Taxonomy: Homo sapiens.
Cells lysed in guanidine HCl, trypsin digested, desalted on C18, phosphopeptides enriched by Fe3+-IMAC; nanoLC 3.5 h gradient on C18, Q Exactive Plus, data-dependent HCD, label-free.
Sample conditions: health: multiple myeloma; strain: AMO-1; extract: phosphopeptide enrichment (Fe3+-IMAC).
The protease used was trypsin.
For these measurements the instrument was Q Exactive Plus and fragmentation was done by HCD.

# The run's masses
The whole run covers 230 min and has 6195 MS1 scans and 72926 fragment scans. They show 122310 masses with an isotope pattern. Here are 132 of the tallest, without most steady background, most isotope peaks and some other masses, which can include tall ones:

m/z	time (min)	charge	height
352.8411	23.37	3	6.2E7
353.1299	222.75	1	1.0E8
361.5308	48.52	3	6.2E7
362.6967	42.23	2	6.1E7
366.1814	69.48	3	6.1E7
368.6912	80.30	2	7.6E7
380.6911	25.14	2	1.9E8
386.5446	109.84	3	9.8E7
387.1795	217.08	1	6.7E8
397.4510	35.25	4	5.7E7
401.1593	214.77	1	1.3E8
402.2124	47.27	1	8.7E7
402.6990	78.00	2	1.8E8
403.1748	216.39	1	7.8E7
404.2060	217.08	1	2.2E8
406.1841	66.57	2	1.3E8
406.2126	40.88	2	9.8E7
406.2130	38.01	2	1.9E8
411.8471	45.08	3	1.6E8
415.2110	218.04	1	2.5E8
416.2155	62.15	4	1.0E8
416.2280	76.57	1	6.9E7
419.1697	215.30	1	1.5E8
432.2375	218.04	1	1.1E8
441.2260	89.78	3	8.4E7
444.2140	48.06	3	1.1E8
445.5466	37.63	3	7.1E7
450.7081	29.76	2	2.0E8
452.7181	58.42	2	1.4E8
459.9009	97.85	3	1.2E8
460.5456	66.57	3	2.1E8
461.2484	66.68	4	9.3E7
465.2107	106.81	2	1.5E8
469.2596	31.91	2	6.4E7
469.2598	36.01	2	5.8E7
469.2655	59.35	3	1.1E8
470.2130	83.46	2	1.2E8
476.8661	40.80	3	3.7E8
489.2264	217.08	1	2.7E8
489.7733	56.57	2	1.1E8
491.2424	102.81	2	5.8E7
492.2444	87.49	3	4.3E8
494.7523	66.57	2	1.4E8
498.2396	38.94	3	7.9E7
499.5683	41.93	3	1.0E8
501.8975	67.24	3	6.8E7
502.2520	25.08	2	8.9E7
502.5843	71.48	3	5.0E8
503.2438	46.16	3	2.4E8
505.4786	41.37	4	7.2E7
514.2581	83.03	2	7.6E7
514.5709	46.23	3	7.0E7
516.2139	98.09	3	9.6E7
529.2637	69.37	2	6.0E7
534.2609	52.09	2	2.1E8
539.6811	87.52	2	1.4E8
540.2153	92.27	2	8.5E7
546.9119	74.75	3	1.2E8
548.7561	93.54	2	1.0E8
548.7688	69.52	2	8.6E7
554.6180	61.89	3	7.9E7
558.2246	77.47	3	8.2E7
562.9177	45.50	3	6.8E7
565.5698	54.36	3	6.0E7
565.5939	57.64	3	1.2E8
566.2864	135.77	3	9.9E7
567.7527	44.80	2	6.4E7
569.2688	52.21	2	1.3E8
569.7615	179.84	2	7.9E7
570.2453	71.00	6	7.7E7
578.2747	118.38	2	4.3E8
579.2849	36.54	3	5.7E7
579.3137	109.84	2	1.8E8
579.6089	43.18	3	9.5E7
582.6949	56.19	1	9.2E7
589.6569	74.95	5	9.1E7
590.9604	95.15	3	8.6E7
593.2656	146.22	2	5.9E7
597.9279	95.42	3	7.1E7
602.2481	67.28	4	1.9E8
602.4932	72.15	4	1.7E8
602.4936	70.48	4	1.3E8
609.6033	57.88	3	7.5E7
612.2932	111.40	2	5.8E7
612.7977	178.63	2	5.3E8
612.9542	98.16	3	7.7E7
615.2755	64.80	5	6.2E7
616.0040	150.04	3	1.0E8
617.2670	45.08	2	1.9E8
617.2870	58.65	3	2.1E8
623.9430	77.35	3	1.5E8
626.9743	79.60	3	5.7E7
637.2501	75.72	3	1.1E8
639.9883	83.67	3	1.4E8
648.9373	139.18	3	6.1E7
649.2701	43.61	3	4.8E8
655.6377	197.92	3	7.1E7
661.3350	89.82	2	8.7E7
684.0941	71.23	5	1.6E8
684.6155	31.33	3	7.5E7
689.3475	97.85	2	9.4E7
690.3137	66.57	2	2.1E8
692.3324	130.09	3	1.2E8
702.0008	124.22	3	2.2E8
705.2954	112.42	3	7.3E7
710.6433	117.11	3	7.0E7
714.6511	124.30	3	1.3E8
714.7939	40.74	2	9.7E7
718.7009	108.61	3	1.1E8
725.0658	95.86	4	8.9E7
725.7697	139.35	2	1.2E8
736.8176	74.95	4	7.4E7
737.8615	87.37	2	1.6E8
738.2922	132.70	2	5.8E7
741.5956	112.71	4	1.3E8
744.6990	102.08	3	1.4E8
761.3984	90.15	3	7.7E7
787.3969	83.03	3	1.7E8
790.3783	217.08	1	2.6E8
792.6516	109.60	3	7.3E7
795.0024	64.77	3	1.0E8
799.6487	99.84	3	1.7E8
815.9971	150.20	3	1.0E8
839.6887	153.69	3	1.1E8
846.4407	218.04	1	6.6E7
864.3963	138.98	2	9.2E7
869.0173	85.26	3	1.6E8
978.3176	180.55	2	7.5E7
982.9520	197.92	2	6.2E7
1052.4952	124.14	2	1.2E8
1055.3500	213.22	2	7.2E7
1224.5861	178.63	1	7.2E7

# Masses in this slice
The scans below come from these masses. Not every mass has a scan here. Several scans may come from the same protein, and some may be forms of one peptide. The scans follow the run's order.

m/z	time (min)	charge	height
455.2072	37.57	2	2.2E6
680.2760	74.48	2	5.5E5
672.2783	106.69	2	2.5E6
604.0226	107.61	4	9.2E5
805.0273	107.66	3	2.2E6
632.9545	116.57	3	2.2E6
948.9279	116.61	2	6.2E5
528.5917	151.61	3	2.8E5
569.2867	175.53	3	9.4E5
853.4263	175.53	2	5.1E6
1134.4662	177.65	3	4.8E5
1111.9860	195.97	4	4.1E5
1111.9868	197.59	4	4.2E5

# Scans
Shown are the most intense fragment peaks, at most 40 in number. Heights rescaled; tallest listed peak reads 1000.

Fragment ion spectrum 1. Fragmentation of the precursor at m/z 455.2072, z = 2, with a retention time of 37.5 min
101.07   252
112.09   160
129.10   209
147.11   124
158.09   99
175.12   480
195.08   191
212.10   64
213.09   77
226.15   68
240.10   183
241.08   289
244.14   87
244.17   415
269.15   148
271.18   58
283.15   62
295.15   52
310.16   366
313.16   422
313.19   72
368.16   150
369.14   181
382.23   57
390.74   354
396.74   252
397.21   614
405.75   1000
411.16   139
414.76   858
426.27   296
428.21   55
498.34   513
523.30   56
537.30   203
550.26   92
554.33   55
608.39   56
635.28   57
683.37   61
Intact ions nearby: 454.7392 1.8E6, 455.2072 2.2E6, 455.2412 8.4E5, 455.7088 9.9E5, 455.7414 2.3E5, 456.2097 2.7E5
Ion assignments:
101.07 → a1
129.10 → y1-H2O
147.11 → y1
226.15 → y2-H2O
240.10 → b2-H2O
241.08 → b2-NH3
244.17 → y2
313.19 → y3-H3PO4
368.16 → b3-H2O
369.14 → b3-NH3
411.16 → y3
426.27 → y4-H3PO4
554.33 → y5-H3PO4
635.28 → y5-NH3
683.37 → y6-H3PO4
ID: QEQLS(ph)PK (confidence 0.99)
Source protein: Nuclear receptor coactivator 3 (NCOA3, Q9Y6Q9)

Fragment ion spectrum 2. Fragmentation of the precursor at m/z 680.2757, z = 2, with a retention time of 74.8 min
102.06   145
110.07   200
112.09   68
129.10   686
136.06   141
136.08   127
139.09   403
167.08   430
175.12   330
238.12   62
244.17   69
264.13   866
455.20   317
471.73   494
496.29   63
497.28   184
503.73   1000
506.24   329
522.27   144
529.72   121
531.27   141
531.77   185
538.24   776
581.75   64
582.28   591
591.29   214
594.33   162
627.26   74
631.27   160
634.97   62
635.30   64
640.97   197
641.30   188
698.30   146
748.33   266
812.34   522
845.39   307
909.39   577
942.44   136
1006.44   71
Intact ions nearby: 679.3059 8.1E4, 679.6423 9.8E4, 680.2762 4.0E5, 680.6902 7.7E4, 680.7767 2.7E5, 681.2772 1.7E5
Ion assignments:
112.09 → immonium R-NH3
175.12 → y1
455.20 → y8 2+
471.73 → y9-CH4SO 2+
503.73 → y9 2+
538.24 → y10-H3PO4 2+
581.75 → y11-H3PO4 2+
627.26 → y5
698.30 → y6
812.34 → y7
845.39 → y8-CH4SO
909.39 → y8
942.44 → y9-CH4SO
1006.44 → y9
ID: VSS(ph)PPNAMM(ox)SSR (confidence 0.55) or VSS(ph)PPNAM(ox)MSSR (confidence 0.40)
Too few site-determining ions to place the modification firmly.
Source protein: Nuclear receptor coactivator 3 (NCOA3, Q9Y6Q9)

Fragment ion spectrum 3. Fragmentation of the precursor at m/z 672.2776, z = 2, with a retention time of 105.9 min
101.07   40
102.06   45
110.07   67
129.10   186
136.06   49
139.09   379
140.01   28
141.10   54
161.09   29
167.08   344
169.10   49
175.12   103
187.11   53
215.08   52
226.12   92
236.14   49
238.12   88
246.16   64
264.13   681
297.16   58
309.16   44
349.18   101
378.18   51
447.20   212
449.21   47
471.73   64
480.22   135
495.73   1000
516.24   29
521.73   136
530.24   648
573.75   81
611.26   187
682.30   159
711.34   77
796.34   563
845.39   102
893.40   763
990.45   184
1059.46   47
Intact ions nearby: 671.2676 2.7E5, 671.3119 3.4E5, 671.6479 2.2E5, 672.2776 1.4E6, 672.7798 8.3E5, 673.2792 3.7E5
Ion assignments:
169.10 → b2-H2O
175.12 → y1
187.11 → b2
309.16 → PPN internal
349.18 → y3
447.20 → y8 2+
480.22 → y4
495.73 → y9 2+
530.24 → y10-H3PO4 2+
573.75 → y11-H3PO4 2+
611.26 → y5
682.30 → y6
796.34 → y7
893.40 → y8
990.45 → y9
1059.46 → y10-H3PO4
ID: VSS(ph)PPNAMMSSR (confidence 0.99)
Source protein: Nuclear receptor coactivator 3 (NCOA3, Q9Y6Q9)

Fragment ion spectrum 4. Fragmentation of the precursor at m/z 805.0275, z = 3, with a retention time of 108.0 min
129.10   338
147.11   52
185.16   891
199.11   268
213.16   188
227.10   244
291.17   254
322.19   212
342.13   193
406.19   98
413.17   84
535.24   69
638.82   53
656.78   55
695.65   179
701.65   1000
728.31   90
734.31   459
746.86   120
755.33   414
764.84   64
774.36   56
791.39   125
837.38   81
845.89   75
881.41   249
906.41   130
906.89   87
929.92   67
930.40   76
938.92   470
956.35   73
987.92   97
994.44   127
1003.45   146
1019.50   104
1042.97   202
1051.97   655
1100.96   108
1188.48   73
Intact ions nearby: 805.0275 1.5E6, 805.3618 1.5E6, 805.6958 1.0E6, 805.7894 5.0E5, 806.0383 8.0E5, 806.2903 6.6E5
Ion assignments:
129.10 → y1-H2O
147.11 → y1
185.16 → a2
199.11 → PE-CO internal
213.16 → b2
227.10 → PE internal
291.17 → y3
342.13 → PED internal
406.19 → y4
413.17 → PEDA internal
535.24 → y5
638.82 → y11 2+
734.31 → y19 3+
746.86 → y13 2+
774.36 → y7-NH3
791.39 → y7
845.89 → y15-H3PO4 2+
881.41 → y16-H3PO4 2+
906.41 → y8
930.40 → y16 2+
938.92 → y17-H3PO4 2+
987.92 → y17 2+
1003.45 → y18-H3PO4 2+
1019.50 → y9
1051.97 → y19-H3PO4 2+
1100.96 → y19 2+
ID: VIPEDAS(ph)ESEEKLDQKEDGSK (confidence 0.90) or VIPEDASES(ph)EEKLDQKEDGSK (confidence 0.10)
Too few site-determining ions to place the modification firmly.
Source protein: Activity-dependent neuroprotector homeobox protein (ADNP, Q9H2P0)

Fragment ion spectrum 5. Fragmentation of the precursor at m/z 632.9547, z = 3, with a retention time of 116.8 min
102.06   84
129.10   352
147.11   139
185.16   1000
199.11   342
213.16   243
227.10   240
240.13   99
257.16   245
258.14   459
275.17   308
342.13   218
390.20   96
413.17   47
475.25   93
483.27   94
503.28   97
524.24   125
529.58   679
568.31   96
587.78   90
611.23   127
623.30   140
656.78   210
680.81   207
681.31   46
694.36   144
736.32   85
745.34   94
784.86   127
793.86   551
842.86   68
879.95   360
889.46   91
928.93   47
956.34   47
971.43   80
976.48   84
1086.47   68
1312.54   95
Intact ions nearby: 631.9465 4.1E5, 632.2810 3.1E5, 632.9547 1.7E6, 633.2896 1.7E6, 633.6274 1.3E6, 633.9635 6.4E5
Against scan 4, the neutral mass is about 516.22 Da lighter. Recurring here: scan 4's b2 and y1. Moved by the same mass, divided by the ion's charge: scan 4's y7 to 275.17 (y2 here), y8 to 390.20 (y3 here), y9 to 503.28 (y4 here), y19 2+ to 842.86 (y14 2+ here).
Ion assignments:
102.06 → immonium E
129.10 → y1-H2O
147.11 → y1
185.16 → a2
199.11 → PE-CO internal
213.16 → b2
227.10 → PE internal
257.16 → y2-H2O
258.14 → y2-NH3
275.17 → y2
342.13 → PED internal
390.20 → y3
413.17 → PEDA internal
503.28 → y4
587.78 → y10-H3PO4 2+
623.30 → y11-H3PO4 2+
680.81 → y12-H3PO4 2+
745.34 → b13-H2O 2+
793.86 → y14-H3PO4 2+
842.86 → y14 2+
889.46 → y7
976.48 → y8
ID: VIPEDAS(ph)ESEEKLDQK (confidence 0.90) or VIPEDASES(ph)EEKLDQK (confidence 0.10)
Too few site-determining ions to place the modification firmly.
Source protein: Activity-dependent neuroprotector homeobox protein (ADNP, Q9H2P0)

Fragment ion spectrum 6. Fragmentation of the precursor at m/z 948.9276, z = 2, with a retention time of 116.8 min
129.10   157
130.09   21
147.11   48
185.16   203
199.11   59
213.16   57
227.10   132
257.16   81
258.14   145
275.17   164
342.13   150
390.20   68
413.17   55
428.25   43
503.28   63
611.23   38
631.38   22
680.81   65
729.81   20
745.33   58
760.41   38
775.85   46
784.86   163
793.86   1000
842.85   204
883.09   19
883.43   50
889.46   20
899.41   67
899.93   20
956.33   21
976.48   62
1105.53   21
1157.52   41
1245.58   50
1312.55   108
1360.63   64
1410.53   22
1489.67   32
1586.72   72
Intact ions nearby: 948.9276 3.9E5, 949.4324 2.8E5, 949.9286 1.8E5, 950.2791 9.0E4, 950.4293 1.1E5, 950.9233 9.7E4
The same neutral mass as scan 5, in a different charge state and at about the same time. Shared peaks include that scan's b2, y1, y2, y3, y4, y7, y8 and y14 2+.
Ion assignments:
129.10 → y1-H2O
130.09 → y1-NH3
147.11 → y1
185.16 → a2
199.11 → PE-CO internal
213.16 → b2
227.10 → PE internal
257.16 → y2-H2O
258.14 → y2-NH3
275.17 → y2
342.13 → PED internal
390.20 → y3
413.17 → PEDA internal
503.28 → y4
631.38 → y5
680.81 → y12-H3PO4 2+
729.81 → y12 2+
745.33 → b13-H2O 2+
760.41 → y6
793.86 → y14-H3PO4 2+
842.85 → y14 2+
889.46 → y7
899.93 → precursor-H3PO4 2+
976.48 → y8
1105.53 → y9
1245.58 → y11-H3PO4
1360.63 → y12-H3PO4
1586.72 → y14-H3PO4
ID: VIPEDAS(ph)ESEEKLDQK (confidence 0.98)
Source protein: Activity-dependent neuroprotector homeobox protein (ADNP, Q9H2P0)

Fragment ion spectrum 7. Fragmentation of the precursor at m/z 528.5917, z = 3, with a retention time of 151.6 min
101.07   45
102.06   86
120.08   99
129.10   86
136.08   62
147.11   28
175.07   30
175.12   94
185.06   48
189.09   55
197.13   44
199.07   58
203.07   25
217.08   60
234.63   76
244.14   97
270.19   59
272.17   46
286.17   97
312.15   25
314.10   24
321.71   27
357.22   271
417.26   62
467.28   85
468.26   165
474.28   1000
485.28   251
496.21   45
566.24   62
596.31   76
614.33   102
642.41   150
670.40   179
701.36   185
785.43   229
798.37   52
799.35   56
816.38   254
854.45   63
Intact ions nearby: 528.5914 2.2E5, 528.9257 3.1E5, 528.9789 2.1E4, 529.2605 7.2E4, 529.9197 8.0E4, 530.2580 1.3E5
Ion assignments:
101.07 → immonium Q
102.06 → immonium E
120.08 → immonium F
175.07 → DS-CO internal
175.12 → y1
185.06 → DS-H2O internal
189.09 → SE-CO internal
197.13 → PV internal
199.07 → SE-H2O internal
203.07 → DS internal
217.08 → SE internal
244.14 → y2-H3PO4
270.19 → b2
286.17 → b5 2+
312.15 → PVD internal
357.22 → y3-H3PO4
417.26 → b3
474.28 → b4
485.28 → y4-H3PO4
566.24 → y4-NH3
642.41 → a6
670.40 → b6
701.36 → y6-H3PO4
785.43 → b7
816.38 → y7-H3PO4
854.45 → b8-H2O
ID: RLFGPVDSEQLS(ph)R (confidence 0.99)
Source protein: Cyclin-dependent kinase inhibitor 1 (CDKN1A, P38936)

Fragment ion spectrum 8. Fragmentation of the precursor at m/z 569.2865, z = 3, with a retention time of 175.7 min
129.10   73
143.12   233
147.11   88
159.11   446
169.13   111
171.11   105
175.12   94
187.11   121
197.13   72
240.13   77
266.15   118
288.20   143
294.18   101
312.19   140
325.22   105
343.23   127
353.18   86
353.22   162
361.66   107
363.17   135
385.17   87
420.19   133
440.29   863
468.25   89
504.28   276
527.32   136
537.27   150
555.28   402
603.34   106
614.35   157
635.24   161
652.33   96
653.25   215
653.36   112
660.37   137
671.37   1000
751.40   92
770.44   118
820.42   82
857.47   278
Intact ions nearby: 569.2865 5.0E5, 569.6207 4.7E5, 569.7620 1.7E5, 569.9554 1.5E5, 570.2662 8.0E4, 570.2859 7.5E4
Ion assignments:
129.10 → y1-H2O
143.12 → a2
147.11 → y1
159.11 → VS-CO internal
169.13 → PV-CO internal
171.11 → b2
187.11 → VS internal
197.13 → PV internal
240.13 → b3-H3PO4
294.18 → PPV internal
325.22 → y3-H2O
343.23 → y3
353.22 → b4-H3PO4
440.29 → y4
468.25 → b5-H3PO4
527.32 → y5
555.28 → b6-H3PO4
614.35 → y6
635.24 → b6-H2O
652.33 → b7-H3PO4
653.25 → b6
653.36 → y7-H2O
671.37 → y7
751.40 → b8-H3PO4
770.44 → y8
857.47 → y9
ID: AVS(ph)LDSPVSVGSSPPVK (confidence 0.85) or AVSLDS(ph)PVSVGSSPPVK (confidence 0.10)
Too few site-determining ions to place the modification firmly.
Source protein: Nuclear receptor coactivator 3 (NCOA3, Q9Y6Q9)

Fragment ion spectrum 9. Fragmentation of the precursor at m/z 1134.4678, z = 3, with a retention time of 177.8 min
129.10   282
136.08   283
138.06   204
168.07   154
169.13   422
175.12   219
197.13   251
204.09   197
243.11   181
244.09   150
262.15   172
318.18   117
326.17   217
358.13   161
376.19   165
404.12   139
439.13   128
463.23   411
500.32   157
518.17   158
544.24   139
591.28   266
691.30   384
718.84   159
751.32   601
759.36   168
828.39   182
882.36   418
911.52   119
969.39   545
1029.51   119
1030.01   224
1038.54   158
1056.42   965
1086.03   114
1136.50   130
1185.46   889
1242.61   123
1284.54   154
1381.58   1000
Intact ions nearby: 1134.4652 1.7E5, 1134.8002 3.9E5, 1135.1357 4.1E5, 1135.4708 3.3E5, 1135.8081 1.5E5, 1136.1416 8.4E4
Ion assignments:
136.08 → immonium Y
169.13 → PV-CO internal
175.12 → y1
197.13 → PV internal
243.11 → NQ internal
244.09 → QD internal
262.15 → y2
326.17 → PVE internal
358.13 → NQD internal
376.19 → y3
404.12 → C(cam)DQ internal
439.13 → YC(cam)D internal
463.23 → y4
518.17 → C(cam)DQN internal
544.24 → b5
591.28 → y5
691.30 → y12 2+
751.32 → y6
759.36 → b7
828.39 → b8-H3PO4
882.36 → y7
969.39 → y8
1056.42 → y9
1136.50 → b10
1185.46 → y10
1242.61 → b12-H3PO4
1284.54 → y11
1381.58 → y12
ID: VSNQDSKS(ph)PLGFYC(cam)DQNPVESSMC(cam)QSNSR (confidence 0.90) or VSNQDS(ph)KSPLGFYC(cam)DQNPVESSMC(cam)QSNSR (confidence 0.05)
Too few site-determining ions to place the modification firmly.
Source protein: Nuclear receptor coactivator 3 (NCOA3, Q9Y6Q9)

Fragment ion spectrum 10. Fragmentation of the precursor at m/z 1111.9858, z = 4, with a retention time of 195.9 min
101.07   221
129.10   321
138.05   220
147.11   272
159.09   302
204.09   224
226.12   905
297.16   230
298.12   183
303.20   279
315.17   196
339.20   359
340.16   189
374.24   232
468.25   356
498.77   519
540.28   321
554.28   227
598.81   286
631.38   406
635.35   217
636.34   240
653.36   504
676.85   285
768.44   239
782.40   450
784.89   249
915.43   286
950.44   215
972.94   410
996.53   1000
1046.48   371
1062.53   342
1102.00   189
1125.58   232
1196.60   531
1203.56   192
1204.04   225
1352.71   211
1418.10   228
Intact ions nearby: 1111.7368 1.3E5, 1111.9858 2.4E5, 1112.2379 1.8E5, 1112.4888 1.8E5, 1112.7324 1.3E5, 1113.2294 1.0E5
Ion assignments:
101.07 → immonium Q
129.10 → y1-H2O
147.11 → y1
159.09 → immonium W
226.12 → PQ internal
297.16 → b3-H2O
303.20 → y3
339.20 → PQI internal
340.16 → NPQ internal
374.24 → y4
468.25 → PQIE internal
498.77 → y10 2+
540.28 → b5
554.28 → y11-H2O 2+
598.81 → y12 2+
631.38 → y7
635.35 → b6-H2O
636.34 → b6-NH3
653.36 → b6
676.85 → y14 2+
768.44 → y8
782.40 → b7
784.89 → y16 2+
915.43 → y18 2+
972.94 → y19 2+
996.53 → y10
1046.48 → y20 2+
1102.00 → y21-NH3 2+
1125.58 → y11
1196.60 → y12
1352.71 → y14
1418.10 → y27-NH3 2+
ID: LSNPQIEWQNS(ph)TIDSEDGEQFDNM(ox)TDGVAEPMHGSLAGVK at M+2 (confidence 0.35) or LSNPQIEWQNSTIDS(ph)EDGEQFDNM(ox)TDGVAEPMHGSLAGVK at M+2 (confidence 0.35) or LSNPQIEWQNST(ph)IDSEDGEQFDNM(ox)TDGVAEPMHGSLAGVK at M+2 (confidence 0.20)
Too few site-determining ions to place the modification firmly.
Source protein: Activity-dependent neuroprotector homeobox protein (ADNP, Q9H2P0)

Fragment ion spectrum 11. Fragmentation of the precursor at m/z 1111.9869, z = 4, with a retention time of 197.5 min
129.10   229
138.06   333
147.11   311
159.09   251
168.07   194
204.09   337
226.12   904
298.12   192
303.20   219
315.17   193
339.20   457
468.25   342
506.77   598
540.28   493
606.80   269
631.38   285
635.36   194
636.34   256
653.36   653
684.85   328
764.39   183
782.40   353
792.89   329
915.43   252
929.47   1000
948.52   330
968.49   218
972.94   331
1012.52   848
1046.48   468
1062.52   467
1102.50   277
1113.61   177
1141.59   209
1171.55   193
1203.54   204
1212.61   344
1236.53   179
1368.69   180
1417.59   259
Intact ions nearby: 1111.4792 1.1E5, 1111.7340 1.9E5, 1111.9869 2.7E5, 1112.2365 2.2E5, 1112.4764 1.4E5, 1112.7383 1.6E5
Ion assignments:
129.10 → y1-H2O
147.11 → y1
159.09 → immonium W
226.12 → PQ internal
303.20 → y3
315.17 → b3
339.20 → PQI internal
468.25 → PQIE internal
506.77 → y10 2+
540.28 → b5
606.80 → y12 2+
631.38 → y7
635.36 → b6-H2O
636.34 → b6-NH3
653.36 → b6
684.85 → y14 2+
764.39 → b7-H2O
782.40 → b7
792.89 → y16 2+
915.43 → y18 2+
948.52 → y10-CH4SO
968.49 → b8
972.94 → y19 2+
1012.52 → y10
1046.48 → y20 2+
1171.55 → y23-CH4SO 2+
1203.54 → y23 2+
1212.61 → y12
1368.69 → y14
1417.59 → y27-H3PO4 2+
ID: LSNPQIEWQNSTIDS(ph)EDGEQFDNMTDGVAEPM(ox)HGSLAGVK at M+2 (confidence 0.60) or LSNPQIEWQNS(ph)TIDSEDGEQFDNMTDGVAEPM(ox)HGSLAGVK at M+2 (confidence 0.15) or LSNPQIEWQNST(ph)IDSEDGEQFDNMTDGVAEPM(ox)HGSLAGVK at M+2 (confidence 0.10)
Too few site-determining ions to place the modification firmly.
Source protein: Activity-dependent neuroprotector homeobox protein (ADNP, Q9H2P0)

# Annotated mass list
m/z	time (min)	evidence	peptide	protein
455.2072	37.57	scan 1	QEQLS(ph)PK	NCOA3
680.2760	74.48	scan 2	VSS(ph)PPNAMM(ox)SSR (site uncertain)	NCOA3
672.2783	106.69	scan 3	VSS(ph)PPNAMMSSR	NCOA3
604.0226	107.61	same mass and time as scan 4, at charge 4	VIPEDAS(ph)ESEEKLDQKEDGSK (site uncertain)	ADNP
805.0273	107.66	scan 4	VIPEDAS(ph)ESEEKLDQKEDGSK (site uncertain)	ADNP
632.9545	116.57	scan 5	VIPEDAS(ph)ESEEKLDQK (site uncertain)	ADNP
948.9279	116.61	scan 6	VIPEDAS(ph)ESEEKLDQK	ADNP
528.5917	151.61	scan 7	RLFGPVDSEQLS(ph)R	CDKN1A
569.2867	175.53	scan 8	AVS(ph)LDSPVSVGSSPPVK (site uncertain)	NCOA3
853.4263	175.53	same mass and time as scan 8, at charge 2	AVS(ph)LDSPVSVGSSPPVK (site uncertain)	NCOA3
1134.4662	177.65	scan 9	VSNQDSKS(ph)PLGFYC(cam)DQNPVESSMC(cam)QSNSR (site uncertain)	NCOA3
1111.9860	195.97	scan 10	LSNPQIEWQNS(ph)TIDSEDGEQFDNM(ox)TDGVAEPMHGSLAGVK at M+2 (site uncertain)	ADNP
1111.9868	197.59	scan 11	LSNPQIEWQNSTIDS(ph)EDGEQFDNMTDGVAEPM(ox)HGSLAGVK at M+2 (site uncertain)	ADNP

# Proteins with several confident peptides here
- Scans 1, 2, 3, 8 and 9: 4 peptides of Nuclear receptor coactivator 3 (NCOA3, Q9Y6Q9). These scans cover residues 562-590, 724-730, 855-871 and 1328-1339 of its 1424 residues.
- Scans 4, 5, 6, 10 and 11: 3 peptides of Activity-dependent neuroprotector homeobox protein (ADNP, Q9H2P0). These scans cover residues 915-935 and 1057-1096 of its 1102 residues.